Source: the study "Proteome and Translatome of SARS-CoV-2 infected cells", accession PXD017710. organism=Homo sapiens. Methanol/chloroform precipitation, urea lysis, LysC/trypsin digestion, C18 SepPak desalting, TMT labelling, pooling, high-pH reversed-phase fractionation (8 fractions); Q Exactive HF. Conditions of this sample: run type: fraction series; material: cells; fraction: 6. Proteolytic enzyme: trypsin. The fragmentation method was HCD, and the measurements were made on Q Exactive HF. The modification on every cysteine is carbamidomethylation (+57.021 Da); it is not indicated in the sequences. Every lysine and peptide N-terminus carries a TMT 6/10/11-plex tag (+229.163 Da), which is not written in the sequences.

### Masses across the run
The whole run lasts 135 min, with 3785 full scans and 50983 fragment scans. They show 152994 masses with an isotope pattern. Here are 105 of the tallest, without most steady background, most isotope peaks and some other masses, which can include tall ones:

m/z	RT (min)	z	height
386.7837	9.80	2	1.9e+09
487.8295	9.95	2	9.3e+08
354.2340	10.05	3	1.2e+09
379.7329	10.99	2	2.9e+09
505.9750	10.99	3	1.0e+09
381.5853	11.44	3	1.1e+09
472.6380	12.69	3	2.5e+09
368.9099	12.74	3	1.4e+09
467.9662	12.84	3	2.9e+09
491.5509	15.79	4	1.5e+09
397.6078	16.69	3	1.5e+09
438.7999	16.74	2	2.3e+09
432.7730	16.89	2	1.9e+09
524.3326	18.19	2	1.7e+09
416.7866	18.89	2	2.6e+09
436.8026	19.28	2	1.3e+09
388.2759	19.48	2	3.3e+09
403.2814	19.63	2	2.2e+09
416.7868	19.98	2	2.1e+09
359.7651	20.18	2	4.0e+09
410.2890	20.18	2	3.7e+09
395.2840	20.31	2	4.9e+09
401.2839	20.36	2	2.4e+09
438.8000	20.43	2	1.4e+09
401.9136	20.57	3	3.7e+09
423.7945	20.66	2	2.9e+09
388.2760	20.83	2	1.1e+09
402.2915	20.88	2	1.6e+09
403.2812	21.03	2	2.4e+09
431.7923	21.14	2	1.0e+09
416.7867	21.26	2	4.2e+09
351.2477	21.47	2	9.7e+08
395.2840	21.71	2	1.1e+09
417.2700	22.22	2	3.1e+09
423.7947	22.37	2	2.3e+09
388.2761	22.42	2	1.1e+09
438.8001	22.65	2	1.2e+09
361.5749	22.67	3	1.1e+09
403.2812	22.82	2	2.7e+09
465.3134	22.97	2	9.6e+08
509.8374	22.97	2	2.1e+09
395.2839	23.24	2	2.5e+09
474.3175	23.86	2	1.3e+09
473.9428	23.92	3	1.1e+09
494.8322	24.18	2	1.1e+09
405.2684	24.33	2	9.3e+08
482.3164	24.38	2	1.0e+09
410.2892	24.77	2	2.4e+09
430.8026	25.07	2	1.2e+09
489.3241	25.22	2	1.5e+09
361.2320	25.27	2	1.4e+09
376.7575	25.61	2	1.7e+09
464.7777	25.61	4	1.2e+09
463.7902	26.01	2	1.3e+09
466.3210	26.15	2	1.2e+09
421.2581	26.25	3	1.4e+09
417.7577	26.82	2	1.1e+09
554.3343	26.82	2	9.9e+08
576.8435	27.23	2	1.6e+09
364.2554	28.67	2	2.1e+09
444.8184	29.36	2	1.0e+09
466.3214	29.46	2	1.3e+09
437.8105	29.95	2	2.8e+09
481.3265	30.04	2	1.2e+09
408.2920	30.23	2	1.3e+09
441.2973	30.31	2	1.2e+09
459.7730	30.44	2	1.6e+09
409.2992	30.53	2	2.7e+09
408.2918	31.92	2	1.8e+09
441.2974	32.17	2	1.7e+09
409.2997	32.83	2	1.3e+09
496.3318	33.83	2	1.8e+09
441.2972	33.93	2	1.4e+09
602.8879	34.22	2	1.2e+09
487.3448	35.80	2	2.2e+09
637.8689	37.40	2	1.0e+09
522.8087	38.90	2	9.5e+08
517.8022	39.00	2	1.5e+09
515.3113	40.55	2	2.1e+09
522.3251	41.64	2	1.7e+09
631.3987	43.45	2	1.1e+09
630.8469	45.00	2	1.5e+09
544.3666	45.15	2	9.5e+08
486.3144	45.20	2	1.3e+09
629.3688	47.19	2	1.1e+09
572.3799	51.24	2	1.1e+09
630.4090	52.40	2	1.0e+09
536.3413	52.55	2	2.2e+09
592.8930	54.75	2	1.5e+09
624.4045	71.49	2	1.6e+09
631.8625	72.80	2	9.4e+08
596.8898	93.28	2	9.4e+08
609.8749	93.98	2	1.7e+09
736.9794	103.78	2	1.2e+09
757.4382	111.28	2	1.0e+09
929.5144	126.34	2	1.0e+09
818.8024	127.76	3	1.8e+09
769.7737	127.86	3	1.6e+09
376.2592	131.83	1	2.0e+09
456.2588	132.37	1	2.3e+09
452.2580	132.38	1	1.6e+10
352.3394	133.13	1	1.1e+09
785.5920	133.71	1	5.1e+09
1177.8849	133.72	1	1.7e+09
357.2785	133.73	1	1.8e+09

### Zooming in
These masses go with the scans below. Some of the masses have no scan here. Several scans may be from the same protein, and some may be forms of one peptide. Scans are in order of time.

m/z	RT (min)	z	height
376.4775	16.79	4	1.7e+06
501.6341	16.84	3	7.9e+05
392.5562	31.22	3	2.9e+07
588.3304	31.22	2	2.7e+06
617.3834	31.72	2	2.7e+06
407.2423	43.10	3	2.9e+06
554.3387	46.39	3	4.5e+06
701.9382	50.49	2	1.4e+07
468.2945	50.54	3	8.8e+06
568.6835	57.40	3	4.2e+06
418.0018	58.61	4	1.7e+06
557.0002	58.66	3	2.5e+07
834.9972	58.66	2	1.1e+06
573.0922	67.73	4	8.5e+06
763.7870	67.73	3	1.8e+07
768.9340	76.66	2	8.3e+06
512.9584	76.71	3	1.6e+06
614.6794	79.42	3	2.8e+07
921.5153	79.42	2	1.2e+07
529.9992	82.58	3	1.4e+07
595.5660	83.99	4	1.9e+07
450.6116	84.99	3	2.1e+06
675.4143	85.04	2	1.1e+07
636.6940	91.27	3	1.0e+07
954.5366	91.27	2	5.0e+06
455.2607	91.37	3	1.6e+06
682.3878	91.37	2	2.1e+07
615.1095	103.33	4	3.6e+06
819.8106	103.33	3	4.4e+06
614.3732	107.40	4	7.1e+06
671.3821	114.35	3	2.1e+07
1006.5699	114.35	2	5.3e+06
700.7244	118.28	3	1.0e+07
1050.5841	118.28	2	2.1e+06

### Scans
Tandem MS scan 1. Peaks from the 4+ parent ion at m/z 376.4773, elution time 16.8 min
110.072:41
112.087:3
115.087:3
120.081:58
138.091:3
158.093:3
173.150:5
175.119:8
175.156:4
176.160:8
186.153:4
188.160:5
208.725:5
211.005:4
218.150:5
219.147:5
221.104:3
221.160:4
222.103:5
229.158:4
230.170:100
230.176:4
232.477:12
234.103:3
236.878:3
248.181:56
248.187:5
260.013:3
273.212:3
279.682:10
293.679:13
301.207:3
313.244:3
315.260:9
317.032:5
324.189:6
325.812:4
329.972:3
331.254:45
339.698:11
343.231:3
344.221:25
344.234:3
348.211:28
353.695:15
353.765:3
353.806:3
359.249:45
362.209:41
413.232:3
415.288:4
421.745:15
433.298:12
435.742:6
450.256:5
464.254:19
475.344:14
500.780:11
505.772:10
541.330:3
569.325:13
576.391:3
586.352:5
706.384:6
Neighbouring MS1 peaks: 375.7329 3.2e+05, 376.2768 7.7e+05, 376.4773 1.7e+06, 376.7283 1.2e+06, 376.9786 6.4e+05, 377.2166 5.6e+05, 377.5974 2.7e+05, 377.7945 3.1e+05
Explained peaks: y2 +VK at 475.344; y3 +T at 576.391; b1 +A at 301.207; b2^2 +R at 229.158; b3 +E at 586.352; b3^2 at 293.679; b4^2 +H at 362.209; b5^2 +F at 435.742; b6^2 +G at 464.254; y1-NH3 at 359.249; b3-NH3 at 569.325; b4-NH3 at 706.384; b4-NH3^2 at 353.695; b7-H2O^2 at 505.772; a1 at 273.212; imm(H) at 110.072; imm(R-NH3) at 112.087; imm(F) at 120.081; intact tag at 230.170
Sequence: AREHFGTVK
Estimated confidence: near certain, 99%

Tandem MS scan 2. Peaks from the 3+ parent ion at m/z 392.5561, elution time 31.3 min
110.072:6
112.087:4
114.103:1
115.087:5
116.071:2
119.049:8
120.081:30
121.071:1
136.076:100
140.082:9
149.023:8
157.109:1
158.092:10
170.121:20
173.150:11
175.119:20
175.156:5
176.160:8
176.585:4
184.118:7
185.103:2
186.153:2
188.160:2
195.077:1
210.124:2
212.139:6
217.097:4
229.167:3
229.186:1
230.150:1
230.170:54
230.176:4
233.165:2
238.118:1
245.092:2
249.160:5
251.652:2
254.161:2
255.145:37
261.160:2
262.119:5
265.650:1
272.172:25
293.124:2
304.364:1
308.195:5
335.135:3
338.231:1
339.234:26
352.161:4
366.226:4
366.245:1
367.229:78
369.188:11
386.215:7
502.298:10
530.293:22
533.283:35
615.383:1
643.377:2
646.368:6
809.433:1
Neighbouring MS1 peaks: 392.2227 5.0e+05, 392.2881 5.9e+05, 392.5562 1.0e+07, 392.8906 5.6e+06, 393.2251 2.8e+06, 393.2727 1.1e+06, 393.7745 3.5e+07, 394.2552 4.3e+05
Explained peaks: y1 +R at 175.119; y2 +P at 272.172; y3 +N at 386.215; y4 +F at 533.283; y5 +I at 646.368; y6 +Y at 809.433; b1 +H at 367.229; b1^2 at 184.118; b2 +Y at 530.293; b2^2 at 265.650; b3 +I at 643.377; y1-H2O at 157.109; y1-NH3 at 158.092; y2-H2O at 254.161; y2-NH3 at 255.145; y3-NH3 at 369.188; a1 at 339.234; a2 at 502.298; a3 at 615.383; internal IF-CO at 233.165; internal IF at 261.160; internal FN at 262.119; imm(H) at 110.072; imm(R-NH3) at 112.087; imm(F) at 120.081; imm(Y) at 136.076; intact tag at 230.170
Sequence: HYIFNPR
Estimated confidence: near certain, 99%

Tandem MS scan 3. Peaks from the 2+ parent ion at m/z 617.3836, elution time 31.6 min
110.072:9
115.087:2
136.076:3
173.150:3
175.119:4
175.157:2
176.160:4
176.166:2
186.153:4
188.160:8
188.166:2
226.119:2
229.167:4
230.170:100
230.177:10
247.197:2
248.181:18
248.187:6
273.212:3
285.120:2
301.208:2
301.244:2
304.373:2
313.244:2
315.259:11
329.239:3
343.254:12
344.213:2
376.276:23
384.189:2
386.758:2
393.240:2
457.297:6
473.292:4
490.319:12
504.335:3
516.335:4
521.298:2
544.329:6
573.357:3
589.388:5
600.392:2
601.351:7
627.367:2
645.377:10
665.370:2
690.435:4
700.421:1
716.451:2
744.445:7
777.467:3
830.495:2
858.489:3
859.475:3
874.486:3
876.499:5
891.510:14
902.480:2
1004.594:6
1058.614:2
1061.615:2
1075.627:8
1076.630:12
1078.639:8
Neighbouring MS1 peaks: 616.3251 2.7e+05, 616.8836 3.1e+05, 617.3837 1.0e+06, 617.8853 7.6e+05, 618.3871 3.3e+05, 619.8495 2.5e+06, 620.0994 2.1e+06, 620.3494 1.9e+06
Explained peaks: y1 +K at 376.276; y2 +N at 490.319; y3 +V at 589.388; y4 +T at 690.435; y5 +S at 777.467; y6 +N at 891.510; b1 +I at 343.254; b2 +N at 457.297; b3 +S at 544.329; b4 +T at 645.377; b5 +V at 744.445; b6 +N at 858.489; y2-NH3 at 473.292; y6-NH3 at 874.486; b4-H2O at 627.367; a1 at 315.259; a3 at 516.335; a5 at 716.451; a6 at 830.495; intact tag at 230.170
Sequence: INSTVNK
Estimated confidence: near certain, 99%

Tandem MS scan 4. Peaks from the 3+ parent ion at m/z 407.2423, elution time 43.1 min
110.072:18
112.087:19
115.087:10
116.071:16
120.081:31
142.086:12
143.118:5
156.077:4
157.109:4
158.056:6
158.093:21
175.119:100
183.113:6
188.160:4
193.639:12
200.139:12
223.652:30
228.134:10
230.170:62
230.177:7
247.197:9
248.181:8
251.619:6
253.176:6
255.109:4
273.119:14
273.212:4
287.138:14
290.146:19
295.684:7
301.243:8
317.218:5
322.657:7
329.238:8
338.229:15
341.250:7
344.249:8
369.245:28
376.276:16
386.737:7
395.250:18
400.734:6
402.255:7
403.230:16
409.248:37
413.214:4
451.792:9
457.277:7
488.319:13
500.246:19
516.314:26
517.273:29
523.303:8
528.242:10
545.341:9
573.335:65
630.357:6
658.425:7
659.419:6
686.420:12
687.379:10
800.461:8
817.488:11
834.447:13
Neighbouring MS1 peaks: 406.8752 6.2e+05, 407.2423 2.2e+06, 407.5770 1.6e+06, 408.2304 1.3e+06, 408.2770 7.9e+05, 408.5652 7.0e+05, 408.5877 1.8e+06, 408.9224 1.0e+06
Explained peaks: y1 +R at 175.119; y2 +D at 290.146; y3 +I at 403.230; y4 +N at 517.273; y5 +L at 630.357; y6 +G at 687.379; y7 +F at 834.447; b1^2 +R at 193.639; b3^2 +FG at 295.684; b5 +LN at 817.488; b5^2 at 409.248; b7^2 +ID at 523.303; y1-H2O at 157.109; y1-NH3 at 158.093; y2-NH3 at 273.119; y4-NH3 at 500.246; b2-NH3 at 516.314; b3-NH3 at 573.335; b4-NH3 at 686.420; b5-NH3 at 800.461; b5-NH3^2 at 400.734; b6-NH3^2 at 457.277; internal LN-CO at 200.139; internal LN at 228.134; imm(R-NH3) at 112.087; imm(F) at 120.081; intact tag at 230.170
Sequence: RFGLNIDR
Estimated confidence: near certain, 99%

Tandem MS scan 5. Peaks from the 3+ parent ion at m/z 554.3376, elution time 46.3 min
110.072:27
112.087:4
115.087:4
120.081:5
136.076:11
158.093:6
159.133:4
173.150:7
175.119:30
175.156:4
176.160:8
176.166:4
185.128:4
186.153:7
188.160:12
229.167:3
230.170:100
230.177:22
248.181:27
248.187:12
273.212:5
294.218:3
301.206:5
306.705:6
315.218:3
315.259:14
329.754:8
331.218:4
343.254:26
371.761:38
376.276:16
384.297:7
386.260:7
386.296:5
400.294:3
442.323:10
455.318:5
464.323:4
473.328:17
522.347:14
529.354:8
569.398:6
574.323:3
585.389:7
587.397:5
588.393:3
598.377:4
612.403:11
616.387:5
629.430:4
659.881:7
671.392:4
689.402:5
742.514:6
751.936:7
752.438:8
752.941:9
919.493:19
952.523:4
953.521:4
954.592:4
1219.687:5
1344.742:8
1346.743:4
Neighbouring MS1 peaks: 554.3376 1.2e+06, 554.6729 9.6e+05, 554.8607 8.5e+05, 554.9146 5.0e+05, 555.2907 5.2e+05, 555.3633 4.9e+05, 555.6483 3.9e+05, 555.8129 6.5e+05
Explained peaks: y1 +R at 175.119; y3 +PK at 629.430; y3^2 at 315.218; y4 +L at 742.514; y4^2 at 371.761; y9 at 1219.687; y10^2 +V at 659.881; b1 +L at 343.254; b2 +V at 442.323; b3 +S at 529.354; b4 +S at 616.387; b7 +TSD at 919.493; y1-NH3 at 158.093; y3-NH3 at 612.403; y3-NH3^2 at 306.705; b4-H2O at 598.377; a1 at 315.259; a4 at 588.393; imm(R-NH3) at 112.087; intact tag at 230.170
Sequence: LVSSTSDLPKR
Estimated confidence: near certain, 99%

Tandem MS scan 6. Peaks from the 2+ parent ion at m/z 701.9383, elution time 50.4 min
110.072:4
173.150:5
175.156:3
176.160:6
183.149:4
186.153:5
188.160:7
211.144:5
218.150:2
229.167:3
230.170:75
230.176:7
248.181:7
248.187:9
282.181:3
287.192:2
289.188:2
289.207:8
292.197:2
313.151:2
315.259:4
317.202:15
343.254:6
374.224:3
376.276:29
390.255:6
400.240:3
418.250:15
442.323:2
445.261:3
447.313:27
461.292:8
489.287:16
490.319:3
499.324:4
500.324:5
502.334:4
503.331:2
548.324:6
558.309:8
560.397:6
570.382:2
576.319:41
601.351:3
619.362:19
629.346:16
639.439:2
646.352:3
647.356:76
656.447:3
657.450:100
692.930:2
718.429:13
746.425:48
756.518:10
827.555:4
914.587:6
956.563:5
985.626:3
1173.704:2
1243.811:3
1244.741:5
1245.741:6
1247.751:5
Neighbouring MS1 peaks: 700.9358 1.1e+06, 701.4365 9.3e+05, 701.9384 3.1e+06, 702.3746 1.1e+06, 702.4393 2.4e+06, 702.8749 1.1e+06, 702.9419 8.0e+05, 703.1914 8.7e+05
Explained peaks: y1 +K at 376.276; y2 +A at 447.313; y3 +L at 560.397; y4 +P at 657.450; y5 +V at 756.518; y6 +A at 827.555; y7 +S at 914.587; y8 +A at 985.626; b1 +S at 317.202; b2 +T at 418.250; b3 +A at 489.287; b4 +S at 576.319; b5 +A at 647.356; b6 +V at 746.425; b8 +PL at 956.563; y4-H2O at 639.439; b2-H2O at 400.240; b4-H2O at 558.309; b5-H2O at 629.346; a1 at 289.207; a2 at 390.255; a3 at 461.292; a4 at 548.324; a5 at 619.362; a6 at 718.429; precursor-H2O^2 at 692.930; internal PL-CO at 183.149; internal PL at 211.144; internal PLA at 282.181; intact tag at 230.170
Sequence: STASAVPLAK
Estimated confidence: near certain, 99%

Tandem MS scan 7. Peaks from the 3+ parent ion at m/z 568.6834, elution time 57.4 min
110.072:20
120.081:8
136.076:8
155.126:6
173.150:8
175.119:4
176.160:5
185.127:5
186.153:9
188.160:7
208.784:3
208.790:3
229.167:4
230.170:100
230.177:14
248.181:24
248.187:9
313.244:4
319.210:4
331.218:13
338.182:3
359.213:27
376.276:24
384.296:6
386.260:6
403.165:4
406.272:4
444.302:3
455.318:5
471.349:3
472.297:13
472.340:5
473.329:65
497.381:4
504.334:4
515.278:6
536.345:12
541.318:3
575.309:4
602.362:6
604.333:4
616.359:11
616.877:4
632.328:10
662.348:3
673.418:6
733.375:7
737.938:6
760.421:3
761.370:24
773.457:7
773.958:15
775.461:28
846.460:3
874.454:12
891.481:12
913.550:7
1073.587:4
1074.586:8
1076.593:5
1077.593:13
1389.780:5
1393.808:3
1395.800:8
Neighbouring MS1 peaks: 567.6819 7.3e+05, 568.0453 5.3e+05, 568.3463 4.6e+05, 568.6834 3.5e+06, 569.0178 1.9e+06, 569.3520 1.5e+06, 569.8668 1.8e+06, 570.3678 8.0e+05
Explained peaks: y1 +K at 376.276; y2 +P at 473.329; y4^2 +LK at 472.340; y6^2 +CE at 616.877; y7^2 +L at 673.418; b1 +E at 359.213; b2 +L at 472.297; b3 +C at 632.328; b4 +E at 761.370; b5 +L at 874.454; b6^2 +K at 616.359; y2-H2O at 455.318; a1 at 331.218; a2 at 444.302; a3 at 604.333; a4 at 733.375; a5 at 846.460; internal LCE at 403.165; internal CELK at 760.421; intact tag at 230.170
Sequence: ELCELKPK
Estimated confidence: near certain, 99%

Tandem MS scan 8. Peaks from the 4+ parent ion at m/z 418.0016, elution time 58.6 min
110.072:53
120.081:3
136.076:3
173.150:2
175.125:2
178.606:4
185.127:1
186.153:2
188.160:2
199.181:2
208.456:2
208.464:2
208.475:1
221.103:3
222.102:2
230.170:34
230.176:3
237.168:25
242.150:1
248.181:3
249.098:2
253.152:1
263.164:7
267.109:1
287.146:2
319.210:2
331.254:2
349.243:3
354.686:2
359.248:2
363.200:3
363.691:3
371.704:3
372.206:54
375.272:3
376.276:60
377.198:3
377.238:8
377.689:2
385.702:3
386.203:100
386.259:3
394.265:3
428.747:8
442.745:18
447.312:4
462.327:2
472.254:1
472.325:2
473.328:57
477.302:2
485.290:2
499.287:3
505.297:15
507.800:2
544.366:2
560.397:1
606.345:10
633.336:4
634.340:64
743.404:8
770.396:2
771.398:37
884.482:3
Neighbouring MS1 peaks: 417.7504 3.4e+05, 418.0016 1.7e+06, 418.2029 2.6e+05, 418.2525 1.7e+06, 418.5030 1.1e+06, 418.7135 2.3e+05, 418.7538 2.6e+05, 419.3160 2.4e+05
Explained peaks: y1 +K at 376.276; y2 +P at 473.328; y2^2 at 237.168; y3 +A at 544.366; b1 +F at 377.238; b2 +Q at 505.297; b3 +E at 634.340; b4 +H at 771.398; b4^2 at 386.203; b5 +I at 884.482; b5^2 at 442.745; b6^2 +I at 499.287; y1-NH3 at 359.248; b4-H2O^2 at 377.198; b4-NH3^2 at 377.689; a1 at 349.243; a2 at 477.302; a3 at 606.345; a4 at 743.404; internal IQ at 242.150; internal EH-H2O at 249.098; internal EH at 267.109; imm(H) at 110.072; imm(F) at 120.081; intact tag at 230.170
Sequence: FQEHIIQAPK
Estimated confidence: near certain, 99%

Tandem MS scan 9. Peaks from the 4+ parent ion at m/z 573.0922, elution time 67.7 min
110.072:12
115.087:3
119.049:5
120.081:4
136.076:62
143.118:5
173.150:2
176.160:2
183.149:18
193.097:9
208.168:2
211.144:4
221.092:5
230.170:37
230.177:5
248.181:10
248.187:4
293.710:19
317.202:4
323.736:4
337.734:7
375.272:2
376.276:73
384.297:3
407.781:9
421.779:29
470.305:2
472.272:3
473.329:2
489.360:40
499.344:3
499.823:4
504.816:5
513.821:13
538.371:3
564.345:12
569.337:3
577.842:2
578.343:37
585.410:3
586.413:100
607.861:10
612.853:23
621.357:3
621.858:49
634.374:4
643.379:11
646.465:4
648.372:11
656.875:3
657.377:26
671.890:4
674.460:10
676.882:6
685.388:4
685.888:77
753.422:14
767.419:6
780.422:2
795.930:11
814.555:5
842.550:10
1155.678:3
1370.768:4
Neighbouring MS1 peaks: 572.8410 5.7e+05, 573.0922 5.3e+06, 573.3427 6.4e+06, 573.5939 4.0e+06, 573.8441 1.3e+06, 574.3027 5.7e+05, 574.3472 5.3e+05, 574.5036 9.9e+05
Explained peaks: y1 +K at 376.276; y2 +L at 489.360; y3 +P at 586.413; y3^2 at 293.710; b1 +S at 317.202; b2 +K at 674.460; b2^2 at 337.734; b4 +PA at 842.550; b4^2 at 421.779; b5^2 +P at 470.305; b6^2 +S at 513.821; b7 +E at 1155.678; b7^2 at 578.343; b8^2 +S at 621.858; b9^2 +A at 657.377; b10 +G at 1370.768; b10^2 at 685.888; b11^2 +Y at 767.419; b12^2 +G at 795.930; b6-H2O^2 at 504.816; b7-H2O^2 at 569.337; b8-H2O^2 at 612.853; b9-H2O^2 at 648.372; b10-H2O^2 at 676.882; a2 at 646.465; a4 at 814.555; internal IP-CO at 183.149; internal GY-CO at 193.097; internal IP at 211.144; internal GY at 221.092; imm(Y) at 136.076; intact tag at 230.170
Sequence: SKPAPSESAGYGIPLK
Estimated confidence: near certain, 99%

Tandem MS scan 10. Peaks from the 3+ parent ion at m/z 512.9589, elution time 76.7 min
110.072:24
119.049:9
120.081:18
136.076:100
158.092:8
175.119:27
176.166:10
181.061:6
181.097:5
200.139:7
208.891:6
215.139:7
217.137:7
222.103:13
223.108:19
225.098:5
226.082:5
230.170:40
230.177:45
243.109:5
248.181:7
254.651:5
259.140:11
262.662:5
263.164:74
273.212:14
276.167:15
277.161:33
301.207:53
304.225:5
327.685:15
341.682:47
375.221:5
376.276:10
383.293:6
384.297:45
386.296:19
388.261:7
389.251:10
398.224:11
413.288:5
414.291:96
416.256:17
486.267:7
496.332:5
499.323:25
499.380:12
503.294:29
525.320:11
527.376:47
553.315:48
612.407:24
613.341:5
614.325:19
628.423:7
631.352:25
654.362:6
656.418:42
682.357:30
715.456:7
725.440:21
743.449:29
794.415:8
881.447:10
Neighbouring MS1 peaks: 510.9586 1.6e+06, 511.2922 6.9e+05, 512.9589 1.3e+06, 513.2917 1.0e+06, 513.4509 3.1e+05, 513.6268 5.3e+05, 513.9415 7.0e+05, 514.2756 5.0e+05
Explained peaks: y1 +R at 175.119; y2 +T at 276.167; y3 +L at 389.251; y4 +N at 503.294; y5 +Q at 631.352; y6 +Y at 794.415; y7 +S at 881.447; b1 +A at 301.207; b2 +L at 414.291; b3 +I at 527.376; b4 +E at 656.418; b5 +S at 743.449; y1-NH3 at 158.092; y2-NH3 at 259.140; y4-NH3 at 486.267; y5-H2O at 613.341; y5-NH3 at 614.325; b5-H2O at 725.440; a1 at 273.212; a2 at 386.296; a3 at 499.380; a4 at 628.423; a5 at 715.456; internal LT at 215.139; internal QN at 243.109; imm(Y) at 136.076; intact tag at 230.170
Sequence: ALIESYQNLTR
Estimated confidence: near certain, 99%

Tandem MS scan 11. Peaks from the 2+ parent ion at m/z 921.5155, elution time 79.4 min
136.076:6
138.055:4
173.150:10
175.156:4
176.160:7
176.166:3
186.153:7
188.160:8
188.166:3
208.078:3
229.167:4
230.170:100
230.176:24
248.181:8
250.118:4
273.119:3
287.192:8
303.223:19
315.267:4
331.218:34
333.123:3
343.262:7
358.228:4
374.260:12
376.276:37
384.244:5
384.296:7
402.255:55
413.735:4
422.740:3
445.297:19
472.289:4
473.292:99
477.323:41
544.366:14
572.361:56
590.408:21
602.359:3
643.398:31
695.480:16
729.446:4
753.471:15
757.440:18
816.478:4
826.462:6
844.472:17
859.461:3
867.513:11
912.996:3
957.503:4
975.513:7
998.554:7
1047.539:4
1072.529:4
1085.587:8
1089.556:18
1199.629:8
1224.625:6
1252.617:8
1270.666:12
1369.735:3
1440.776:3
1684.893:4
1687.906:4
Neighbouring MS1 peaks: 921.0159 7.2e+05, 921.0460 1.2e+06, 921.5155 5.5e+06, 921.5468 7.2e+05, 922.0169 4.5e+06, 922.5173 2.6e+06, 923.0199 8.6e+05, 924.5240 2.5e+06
Explained peaks: y1 +K at 376.276; y2 +T at 477.323; y3 +L at 590.408; y4 +Y at 753.471; y5 +N at 867.513; y6 +M at 998.554; y7 +S at 1085.587; y8 +N at 1199.629; y9 +A at 1270.666; y10 +V at 1369.735; y11 +A at 1440.776; b1 +T at 331.218; b2 +A at 402.255; b3 +A at 473.292; b4 +V at 572.361; b5 +A at 643.398; b6 +N at 757.440; b7 +S at 844.472; b8 +M at 975.513; b9 +N at 1089.556; b10 +Y at 1252.617; b2-H2O at 384.244; b7-H2O at 826.462; b8-H2O at 957.503; b9-NH3 at 1072.529; a1 at 303.223; a2 at 374.260; a3 at 445.297; a4 at 544.366; a6 at 729.446; a7 at 816.478; a10 at 1224.625; precursor-NH3^2 at 912.996; internal ANS at 273.119; internal NSM at 333.123; imm(Y) at 136.076; intact tag at 230.170
Sequence: TAAVANSMNYLTK
Estimated confidence: near certain, 99%

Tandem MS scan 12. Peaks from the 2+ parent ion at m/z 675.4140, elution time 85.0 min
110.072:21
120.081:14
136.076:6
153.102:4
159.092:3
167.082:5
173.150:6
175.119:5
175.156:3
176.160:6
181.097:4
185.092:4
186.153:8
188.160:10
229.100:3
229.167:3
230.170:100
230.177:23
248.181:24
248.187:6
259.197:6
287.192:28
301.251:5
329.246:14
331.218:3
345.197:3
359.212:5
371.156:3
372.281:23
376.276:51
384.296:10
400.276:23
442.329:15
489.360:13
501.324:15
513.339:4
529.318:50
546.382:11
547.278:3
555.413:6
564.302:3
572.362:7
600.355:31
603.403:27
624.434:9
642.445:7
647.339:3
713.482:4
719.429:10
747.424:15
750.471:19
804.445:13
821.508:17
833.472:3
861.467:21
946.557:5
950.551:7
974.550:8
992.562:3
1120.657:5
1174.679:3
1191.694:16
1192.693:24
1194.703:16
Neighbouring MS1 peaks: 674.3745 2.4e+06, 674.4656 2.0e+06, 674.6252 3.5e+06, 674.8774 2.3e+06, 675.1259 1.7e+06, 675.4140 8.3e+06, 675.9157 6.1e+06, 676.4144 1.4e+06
Explained peaks: y1 +K at 376.276; y2 +L at 489.360; y3 +G at 546.382; y4 +G at 603.403; y5 +F at 750.471; y6 +A at 821.508; y7 +E at 950.551; b1 +G at 287.192; b2 +L at 400.276; b3 +E at 529.318; b4 +A at 600.355; b5 +F at 747.424; b6 +G at 804.445; b7 +G at 861.467; b8 +L at 974.550; a1 at 259.197; a2 at 372.281; a3 at 501.324; a4 at 572.362; a5 at 719.429; a7 at 833.472; a8 at 946.557; imm(F) at 120.081; intact tag at 230.170
Sequence: GLEAFGGLK
Estimated confidence: near certain, 99%

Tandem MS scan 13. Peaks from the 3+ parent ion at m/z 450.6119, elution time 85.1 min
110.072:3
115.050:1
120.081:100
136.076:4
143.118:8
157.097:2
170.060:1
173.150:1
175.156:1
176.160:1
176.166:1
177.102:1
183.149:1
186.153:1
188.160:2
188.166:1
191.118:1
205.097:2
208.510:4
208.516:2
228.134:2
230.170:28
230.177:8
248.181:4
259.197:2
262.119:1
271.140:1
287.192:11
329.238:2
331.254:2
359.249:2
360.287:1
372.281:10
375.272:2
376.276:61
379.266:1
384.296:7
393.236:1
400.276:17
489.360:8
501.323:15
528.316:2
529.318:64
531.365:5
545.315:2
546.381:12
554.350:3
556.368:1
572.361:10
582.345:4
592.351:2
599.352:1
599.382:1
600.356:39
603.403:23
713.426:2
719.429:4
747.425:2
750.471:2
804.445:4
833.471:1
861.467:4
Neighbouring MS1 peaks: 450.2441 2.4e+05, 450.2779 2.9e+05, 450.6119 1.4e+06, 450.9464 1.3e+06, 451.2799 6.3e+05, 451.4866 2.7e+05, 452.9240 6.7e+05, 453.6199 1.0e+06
Same neutral mass as scan 12, at another charge and at about the same time. Shared peaks include scan 12's b5, b6, b7, y1, y2, y3, y4 and y5.
Explained peaks: y1 +K at 376.276; y2 +L at 489.360; y3 +G at 546.381; y4 +G at 603.403; y5 +F at 750.471; b1 +G at 287.192; b2 +L at 400.276; b3 +E at 529.318; b4 +A at 600.356; b5 +F at 747.425; b6 +G at 804.445; b7 +G at 861.467; y1-NH3 at 359.249; b4-H2O at 582.345; a1 at 259.197; a2 at 372.281; a3 at 501.323; a4 at 572.361; a5 at 719.429; a7 at 833.471; internal GG at 115.050; internal FG-CO at 177.102; internal FG at 205.097; internal GGL at 228.134; internal FGG at 262.119; imm(F) at 120.081; intact tag at 230.170
Sequence: GLEAFGGLK
Estimated confidence: near certain, 99%

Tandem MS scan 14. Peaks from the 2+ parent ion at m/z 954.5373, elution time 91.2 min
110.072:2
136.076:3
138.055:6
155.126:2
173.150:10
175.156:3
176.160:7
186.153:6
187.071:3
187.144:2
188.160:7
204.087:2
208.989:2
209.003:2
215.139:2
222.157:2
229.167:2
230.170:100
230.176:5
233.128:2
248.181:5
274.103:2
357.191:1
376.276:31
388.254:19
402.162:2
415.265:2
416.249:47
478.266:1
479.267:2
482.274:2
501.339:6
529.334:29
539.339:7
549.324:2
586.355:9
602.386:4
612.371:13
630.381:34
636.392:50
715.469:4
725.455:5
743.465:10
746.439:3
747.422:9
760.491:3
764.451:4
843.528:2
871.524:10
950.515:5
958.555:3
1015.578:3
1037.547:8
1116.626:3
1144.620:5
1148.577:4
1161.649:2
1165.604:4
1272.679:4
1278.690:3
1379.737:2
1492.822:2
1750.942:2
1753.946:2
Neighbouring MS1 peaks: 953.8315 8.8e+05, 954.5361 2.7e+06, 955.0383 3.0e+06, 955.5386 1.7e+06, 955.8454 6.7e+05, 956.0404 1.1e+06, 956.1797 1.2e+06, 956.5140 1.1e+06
Explained peaks: y1 +K at 376.276; y2 +Y at 539.339; y3 +P at 636.392; y4 +Q at 764.451; y6 +GE at 950.515; y7 +S at 1037.547; y8 +Q at 1165.604; y9 +I at 1278.690; y10 +T at 1379.737; y11 +L at 1492.822; b1 +W at 416.249; b2 +L at 529.334; b3 +T at 630.381; b4 +I at 743.465; b5 +Q at 871.524; b6 +S at 958.555; b7 +G at 1015.578; b8 +E at 1144.620; b9 +Q at 1272.679; y4-H2O at 746.439; y4-NH3 at 747.422; y8-NH3 at 1148.577; b3-H2O at 612.371; b4-H2O at 725.455; a1 at 388.254; a2 at 501.339; a3 at 602.386; a4 at 715.469; a5 at 843.528; a8 at 1116.626; internal GE at 187.071; internal LT-CO at 187.144; internal LT at 215.139; internal SGE at 274.103; internal QSGE at 402.162; imm(Y) at 136.076; intact tag at 230.170
Sequence: WLTIQSGEQPYK
Estimated confidence: near certain, 99%

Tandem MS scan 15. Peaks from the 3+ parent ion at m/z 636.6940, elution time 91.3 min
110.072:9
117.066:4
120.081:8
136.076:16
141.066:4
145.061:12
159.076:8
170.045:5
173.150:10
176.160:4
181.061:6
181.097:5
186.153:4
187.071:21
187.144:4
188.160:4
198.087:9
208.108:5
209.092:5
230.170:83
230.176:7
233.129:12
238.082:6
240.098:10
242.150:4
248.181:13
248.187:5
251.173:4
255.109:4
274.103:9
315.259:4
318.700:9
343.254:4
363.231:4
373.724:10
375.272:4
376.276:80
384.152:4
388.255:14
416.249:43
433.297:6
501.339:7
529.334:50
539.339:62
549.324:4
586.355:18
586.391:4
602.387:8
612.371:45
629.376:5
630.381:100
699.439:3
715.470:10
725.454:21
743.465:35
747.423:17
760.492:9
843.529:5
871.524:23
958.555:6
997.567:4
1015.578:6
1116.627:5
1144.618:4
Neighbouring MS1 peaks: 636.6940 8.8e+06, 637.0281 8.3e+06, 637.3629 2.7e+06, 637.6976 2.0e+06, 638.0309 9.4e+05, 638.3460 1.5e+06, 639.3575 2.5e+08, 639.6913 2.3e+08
Same neutral mass as scan 14, in a different charge state and at about the same time. Recurring here: scan 14's b3, b4, b5, b6, b7, b8, y1 and y2.
Explained peaks: y1 +K at 376.276; y2 +Y at 539.339; y3^2 +P at 318.700; b1 +W at 416.249; b2 +L at 529.334; b3 +T at 630.381; b4 +I at 743.465; b5 +Q at 871.524; b6 +S at 958.555; b7 +G at 1015.578; b8 +E at 1144.618; y4-NH3 at 747.423; b3-H2O at 612.371; b4-H2O at 725.454; b7-H2O at 997.567; a1 at 388.255; a2 at 501.339; a3 at 602.387; a4 at 715.470; a5 at 843.529; a8 at 1116.627; internal SG-CO at 117.066; internal SG at 145.061; internal GE-CO at 159.076; internal GE at 187.071; internal IQ at 242.150; internal SGE at 274.103; imm(Y) at 136.076; intact tag at 230.170
Sequence: WLTIQSGEQPYK
Estimated confidence: near certain, 99%

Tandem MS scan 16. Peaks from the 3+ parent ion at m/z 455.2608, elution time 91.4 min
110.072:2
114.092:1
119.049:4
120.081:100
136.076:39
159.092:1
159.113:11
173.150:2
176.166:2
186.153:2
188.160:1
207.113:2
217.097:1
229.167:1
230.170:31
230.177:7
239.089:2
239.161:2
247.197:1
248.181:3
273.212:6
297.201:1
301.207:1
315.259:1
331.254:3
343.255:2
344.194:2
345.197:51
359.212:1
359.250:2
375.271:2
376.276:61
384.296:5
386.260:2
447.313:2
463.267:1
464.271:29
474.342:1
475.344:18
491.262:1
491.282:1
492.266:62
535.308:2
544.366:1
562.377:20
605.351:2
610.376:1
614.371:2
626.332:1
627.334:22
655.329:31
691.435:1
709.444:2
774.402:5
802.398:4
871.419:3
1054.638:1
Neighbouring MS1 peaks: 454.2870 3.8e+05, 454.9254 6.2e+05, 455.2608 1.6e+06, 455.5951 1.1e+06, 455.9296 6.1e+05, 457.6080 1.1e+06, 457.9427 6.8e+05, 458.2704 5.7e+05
Explained peaks: y1 +K at 376.276; y2 +V at 475.344; y3 +S at 562.377; y4 +F at 709.444; b1 +D at 345.197; b2 +F at 492.266; b3 +Y at 655.329; b4 +F at 802.398; y1-NH3 at 359.250; y3-H2O at 544.366; y4-H2O at 691.435; b5-H2O at 871.419; a2 at 464.271; a3 at 627.334; a4 at 774.402; imm(F) at 120.081; imm(Y) at 136.076; intact tag at 230.170
Sequence: DFYFSVK
Estimated confidence: near certain, 99%

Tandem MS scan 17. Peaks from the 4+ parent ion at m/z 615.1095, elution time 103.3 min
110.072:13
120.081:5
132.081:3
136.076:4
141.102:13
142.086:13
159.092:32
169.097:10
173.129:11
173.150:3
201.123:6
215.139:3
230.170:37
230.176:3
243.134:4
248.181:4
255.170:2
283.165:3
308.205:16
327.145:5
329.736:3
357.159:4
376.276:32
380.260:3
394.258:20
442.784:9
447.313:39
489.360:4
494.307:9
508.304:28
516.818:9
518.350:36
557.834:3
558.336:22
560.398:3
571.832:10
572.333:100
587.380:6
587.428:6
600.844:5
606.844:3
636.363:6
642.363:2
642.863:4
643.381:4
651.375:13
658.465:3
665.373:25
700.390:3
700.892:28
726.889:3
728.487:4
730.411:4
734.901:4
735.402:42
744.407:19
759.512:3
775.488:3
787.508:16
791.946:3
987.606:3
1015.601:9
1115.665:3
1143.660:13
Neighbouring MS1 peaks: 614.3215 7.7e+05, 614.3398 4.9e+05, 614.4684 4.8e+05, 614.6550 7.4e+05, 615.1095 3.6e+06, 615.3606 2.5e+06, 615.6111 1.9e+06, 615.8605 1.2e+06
Explained peaks: y1 +K at 376.276; y2 +A at 447.313; y3 +A at 518.350; y4^2 +P at 308.205; y5 +L at 728.487; b1 +K at 587.428; b2 +A at 658.465; b2^2 at 329.736; b3 +E at 787.508; b3^2 at 394.258; b4^2 +P at 442.784; b5 +M at 1015.601; b5^2 at 508.304; b6 +Q at 1143.660; b6^2 at 572.333; b7^2 +W at 665.373; b8^2 +A at 700.892; b9^2 +S at 744.407; b9-H2O^2 at 735.402; b10-H2O^2 at 791.946; a3 at 759.512; a5 at 987.606; a6 at 1115.665; internal PA-CO at 141.102; internal PA at 169.097; internal SL-CO at 173.129; internal SL at 201.123; internal LE-CO at 215.139; internal LE at 243.134; internal PMQ at 357.159; imm(W) at 159.092; intact tag at 230.170
Sequence: KAEPMQWASLELPAAK
Estimated confidence: near certain, 99%

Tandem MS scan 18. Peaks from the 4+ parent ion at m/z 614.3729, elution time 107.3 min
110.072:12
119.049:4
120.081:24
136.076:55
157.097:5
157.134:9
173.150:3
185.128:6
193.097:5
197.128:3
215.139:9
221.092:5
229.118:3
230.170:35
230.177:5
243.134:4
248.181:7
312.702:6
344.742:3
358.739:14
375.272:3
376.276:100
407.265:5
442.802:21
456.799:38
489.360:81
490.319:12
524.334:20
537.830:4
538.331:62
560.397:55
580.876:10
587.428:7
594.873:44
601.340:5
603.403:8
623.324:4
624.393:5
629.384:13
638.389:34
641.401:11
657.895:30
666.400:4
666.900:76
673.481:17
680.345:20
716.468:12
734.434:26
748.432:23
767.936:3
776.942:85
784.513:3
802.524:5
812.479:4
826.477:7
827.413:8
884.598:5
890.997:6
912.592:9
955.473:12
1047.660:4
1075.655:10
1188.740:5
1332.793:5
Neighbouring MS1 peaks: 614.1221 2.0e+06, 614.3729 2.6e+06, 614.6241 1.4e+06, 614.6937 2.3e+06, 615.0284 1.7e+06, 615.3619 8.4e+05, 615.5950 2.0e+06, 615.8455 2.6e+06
Explained peaks: y1 +K at 376.276; y2 +I at 489.360; y3 +A at 560.397; y4 +L at 673.481; y5 +E at 802.524; b1 +K at 587.428; b2 +E at 716.468; b2^2 at 358.739; b3^2 +P at 407.265; b4 +V at 912.592; b4^2 at 456.799; b5 +Y at 1075.655; b5^2 at 538.331; b6 +L at 1188.740; b6^2 at 594.873; b7^2 +S at 638.389; b8 +G at 1332.793; b8^2 at 666.900; b9^2 +Y at 748.432; b10^2 +G at 776.942; b11^2 +V at 826.477; b12^2 +E at 890.997; y5-H2O at 784.513; b7-H2O^2 at 629.384; b8-H2O^2 at 657.895; b10-H2O^2 at 767.936; a4 at 884.598; a5 at 1047.660; internal GV at 157.097; internal LA-CO at 157.134; internal LA at 185.128; internal GY-CO at 193.097; internal PV at 197.128; internal EL-CO at 215.139; internal GY at 221.092; internal VE at 229.118; internal EL at 243.134; imm(Y) at 136.076; intact tag at 230.170
Sequence: KEPVYLSGYGVELAIK as its M+1 isotope
Estimated confidence: near certain, 99%

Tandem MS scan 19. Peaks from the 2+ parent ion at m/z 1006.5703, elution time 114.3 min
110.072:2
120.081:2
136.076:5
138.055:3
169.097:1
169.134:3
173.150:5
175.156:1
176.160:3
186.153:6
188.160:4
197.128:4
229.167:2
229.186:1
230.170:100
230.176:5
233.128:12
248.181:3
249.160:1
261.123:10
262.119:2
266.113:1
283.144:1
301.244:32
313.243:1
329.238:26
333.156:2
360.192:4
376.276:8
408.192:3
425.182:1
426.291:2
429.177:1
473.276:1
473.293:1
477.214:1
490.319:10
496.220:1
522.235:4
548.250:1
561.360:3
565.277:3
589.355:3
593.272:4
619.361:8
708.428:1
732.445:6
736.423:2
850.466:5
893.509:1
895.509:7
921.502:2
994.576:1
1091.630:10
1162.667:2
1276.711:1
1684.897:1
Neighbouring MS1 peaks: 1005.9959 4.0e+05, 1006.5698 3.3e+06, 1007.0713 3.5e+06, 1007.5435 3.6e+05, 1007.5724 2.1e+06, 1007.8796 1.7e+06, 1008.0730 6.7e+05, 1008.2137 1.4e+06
Explained peaks: y1 +K at 376.276; y2 +N at 490.319; y3 +E at 619.361; y4 +L at 732.445; y5 +Y at 895.509; y6 +V at 994.576; y7 +P at 1091.630; y8 +A at 1162.667; y9 +N at 1276.711; b1 +V at 329.238; b2 +P at 426.291; b3 +Y at 589.355; b4 +F at 736.423; b5 +N at 850.466; b6 +A at 921.502; y2-NH3 at 473.293; a1 at 301.244; a3 at 561.360; a4 at 708.428; a6 at 893.509; internal AP at 169.097; internal PV-CO at 169.134; internal PV at 197.128; internal PY-CO at 233.128; internal PY at 261.123; internal FN at 262.119; internal FNA at 333.156; internal PVY at 360.192; internal PYF at 408.192; internal YFN at 425.182; internal PVYL at 473.276; internal YFNA at 496.220; internal PYFN at 522.235; internal PYFNA at 593.272; imm(F) at 120.081; imm(Y) at 136.076; intact tag at 230.170
Sequence: VPYFNAPVYLENK
Estimated confidence: near certain, 99%

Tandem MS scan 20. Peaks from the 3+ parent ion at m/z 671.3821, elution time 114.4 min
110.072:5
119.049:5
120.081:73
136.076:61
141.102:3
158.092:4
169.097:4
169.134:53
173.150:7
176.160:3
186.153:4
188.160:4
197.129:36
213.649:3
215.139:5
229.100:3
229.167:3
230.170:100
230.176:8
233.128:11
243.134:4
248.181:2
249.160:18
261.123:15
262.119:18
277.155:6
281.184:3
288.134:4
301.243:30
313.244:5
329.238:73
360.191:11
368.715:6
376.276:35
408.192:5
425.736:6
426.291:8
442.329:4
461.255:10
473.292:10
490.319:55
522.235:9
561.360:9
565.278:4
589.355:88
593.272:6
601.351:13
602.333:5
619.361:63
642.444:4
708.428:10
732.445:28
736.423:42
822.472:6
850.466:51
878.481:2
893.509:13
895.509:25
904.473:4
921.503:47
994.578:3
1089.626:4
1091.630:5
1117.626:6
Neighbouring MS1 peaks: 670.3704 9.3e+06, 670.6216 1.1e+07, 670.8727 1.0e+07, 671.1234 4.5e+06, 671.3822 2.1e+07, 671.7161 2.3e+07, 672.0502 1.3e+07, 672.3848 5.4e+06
Same neutral mass as scan 19, at another charge and at about the same time. The peaks in common include scan 19's b6, y1, y2, y3, y4, y5, y6 and y7.
Explained peaks: y1 +K at 376.276; y2 +N at 490.319; y3 +E at 619.361; y4 +L at 732.445; y5 +Y at 895.509; y6 +V at 994.578; y7 +P at 1091.630; b1 +V at 329.238; b2 +P at 426.291; b3 +Y at 589.355; b4 +F at 736.423; b5 +N at 850.466; b6 +A at 921.503; b8 +PV at 1117.626; y2-NH3 at 473.292; y3-H2O at 601.351; y3-NH3 at 602.333; y5-NH3 at 878.481; b6-NH3 at 904.473; a1 at 301.243; a3 at 561.360; a4 at 708.428; a5 at 822.472; a6 at 893.509; a8 at 1089.626; internal AP-CO at 141.102; internal AP at 169.097; internal PV-CO at 169.134; internal PV at 197.129; internal LE-CO at 215.139; internal PY-CO at 233.128; internal LE at 243.134; internal YL-CO at 249.160; internal PY at 261.123; internal FN at 262.119; internal YL at 277.155; internal PVY at 360.191; internal PYF at 408.192; internal PYFN at 522.235; internal PYFNA at 593.272; imm(F) at 120.081; imm(Y) at 136.076; intact tag at 230.170
Sequence: VPYFNAPVYLENK
Estimated confidence: near certain, 99%

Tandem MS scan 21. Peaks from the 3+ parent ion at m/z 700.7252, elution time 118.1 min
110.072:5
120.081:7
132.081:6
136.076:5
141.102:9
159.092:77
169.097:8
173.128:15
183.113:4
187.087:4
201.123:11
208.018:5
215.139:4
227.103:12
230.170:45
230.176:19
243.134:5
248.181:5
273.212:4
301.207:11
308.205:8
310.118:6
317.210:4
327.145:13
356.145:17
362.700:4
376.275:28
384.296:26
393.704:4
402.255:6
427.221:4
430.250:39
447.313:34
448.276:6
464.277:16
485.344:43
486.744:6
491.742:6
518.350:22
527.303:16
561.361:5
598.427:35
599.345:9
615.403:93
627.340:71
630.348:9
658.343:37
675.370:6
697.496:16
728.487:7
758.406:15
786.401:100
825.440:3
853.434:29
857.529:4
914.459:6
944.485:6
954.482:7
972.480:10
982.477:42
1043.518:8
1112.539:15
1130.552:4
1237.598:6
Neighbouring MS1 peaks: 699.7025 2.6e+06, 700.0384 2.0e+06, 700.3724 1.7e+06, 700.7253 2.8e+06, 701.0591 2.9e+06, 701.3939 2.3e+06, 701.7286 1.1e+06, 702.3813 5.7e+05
Relative to scan 17, this peptide measures about 357.26 Da lighter. Shared peaks include that scan's y1, y2, y3, y4^2 and y5. Moved by the same mass: scan 17's b2 to 301.207 (b1 here), b3 to 430.250 (b2 here), b5 to 658.343 (b4 here), b6 to 786.401 (b5 here).
Explained peaks: y1 +K at 376.275; y2 +A at 447.313; y3 +A at 518.350; y4 +P at 615.403; y4^2 at 308.205; y5 +L at 728.487; y6 +E at 857.529; b1 +A at 301.207; b2 +E at 430.250; b3 +P at 527.303; b4 +M at 658.343; b5 +Q at 786.401; b6 +W at 972.480; b7 +A at 1043.518; b8 +S at 1130.552; b8-H2O at 1112.539; a1 at 273.212; a2 at 402.255; a4 at 630.348; a5 at 758.406; a6 at 944.485; internal PA-CO at 141.102; internal PA at 169.097; internal SL-CO at 173.128; internal SL-H2O at 183.113; internal SL at 201.123; internal LE-CO at 215.139; internal EP at 227.103; internal LE at 243.134; imm(W) at 159.092; intact tag at 230.170
Sequence: AEPMQWASLELPAAK
Estimated confidence: near certain, 99%

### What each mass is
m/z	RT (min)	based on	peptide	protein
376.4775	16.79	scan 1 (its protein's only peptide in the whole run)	AREHFGTVK	TSN (rests on one peptide)
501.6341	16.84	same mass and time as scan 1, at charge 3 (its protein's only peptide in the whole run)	AREHFGTVK	TSN (rests on one peptide)
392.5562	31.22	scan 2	HYIFNPR	UGGT1
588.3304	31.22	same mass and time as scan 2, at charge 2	HYIFNPR	UGGT1
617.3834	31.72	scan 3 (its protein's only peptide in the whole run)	INSTVNK	C16orf87 (rests on one peptide)
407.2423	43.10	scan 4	RFGLNIDR	NDUFS5
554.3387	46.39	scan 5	LVSSTSDLPKR	HMGCS2
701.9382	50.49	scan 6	STASAVPLAK	HMGCS2
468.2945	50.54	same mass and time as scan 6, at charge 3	STASAVPLAK	HMGCS2
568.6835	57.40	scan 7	ELCELKPK	CHORDC1
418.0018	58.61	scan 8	FQEHIIQAPK	CHORDC1
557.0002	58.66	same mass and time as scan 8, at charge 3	FQEHIIQAPK	CHORDC1
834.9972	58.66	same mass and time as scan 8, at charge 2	FQEHIIQAPK	CHORDC1
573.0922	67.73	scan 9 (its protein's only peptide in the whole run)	SKPAPSESAGYGIPLK	REEP3 (rests on one peptide)
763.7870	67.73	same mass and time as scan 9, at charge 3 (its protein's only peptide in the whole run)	SKPAPSESAGYGIPLK	REEP3 (rests on one peptide)
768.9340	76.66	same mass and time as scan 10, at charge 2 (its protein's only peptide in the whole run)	ALIESYQNLTR	ABI1 (rests on one peptide)
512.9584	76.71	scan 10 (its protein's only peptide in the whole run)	ALIESYQNLTR	ABI1 (rests on one peptide)
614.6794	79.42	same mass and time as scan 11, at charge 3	TAAVANSMNYLTK	UGGT1
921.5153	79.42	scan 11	TAAVANSMNYLTK	UGGT1
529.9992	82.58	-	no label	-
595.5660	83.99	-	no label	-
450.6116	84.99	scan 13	GLEAFGGLK	HMGCS2
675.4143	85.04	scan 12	GLEAFGGLK	HMGCS2
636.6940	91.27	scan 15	WLTIQSGEQPYK	NDUFS5
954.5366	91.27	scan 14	WLTIQSGEQPYK	NDUFS5
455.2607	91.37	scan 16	DFYFSVK	GAR1
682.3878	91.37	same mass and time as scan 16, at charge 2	DFYFSVK	GAR1
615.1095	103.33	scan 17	KAEPMQWASLELPAAK	CHORDC1
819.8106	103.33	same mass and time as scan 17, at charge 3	KAEPMQWASLELPAAK	CHORDC1
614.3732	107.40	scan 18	KEPVYLSGYGVELAIK as its M+1 isotope	UGGT1
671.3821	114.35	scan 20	VPYFNAPVYLENK	GAR1
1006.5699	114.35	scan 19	VPYFNAPVYLENK	GAR1
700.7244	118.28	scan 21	AEPMQWASLELPAAK	CHORDC1
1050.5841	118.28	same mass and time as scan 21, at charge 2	AEPMQWASLELPAAK	CHORDC1

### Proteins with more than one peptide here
- Scans 2, 11 and 18: 3 peptides of UDP-glucose:glycoprotein glucosyltransferase 1 (UGGT1, Q9NYU2). These scans cover residues 229-251 and 732-744 of its 1555 residues.
- Scans 4, 14 and 15: 2 peptides of NADH dehydrogenase [ubiquinone] iron-sulfur protein 5 (NDUFS5, O43920). These scans cover residues 9-28 of its 106 residues.
- Scans 5, 6, 12 and 13: 3 peptides of Hydroxymethylglutaryl-CoA synthase, mitochondrial (HMGCS2, P54868). These scans cover residues 37-46, 334-342 and 438-448 of its 508 residues.
- Scans 7, 8, 17 and 21: 4 peptides of Cysteine and histidine-rich domain-containing protein 1 (CHORDC1, Q9UHD1). These scans cover residues 84-101 and 306-321 of its 332 residues.
- Scans 16, 19 and 20: 2 peptides of H/ACA ribonucleoprotein complex subunit 1 (GAR1, Q9NY12). These scans cover residues 95-107 and 122-128 of its 217 residues.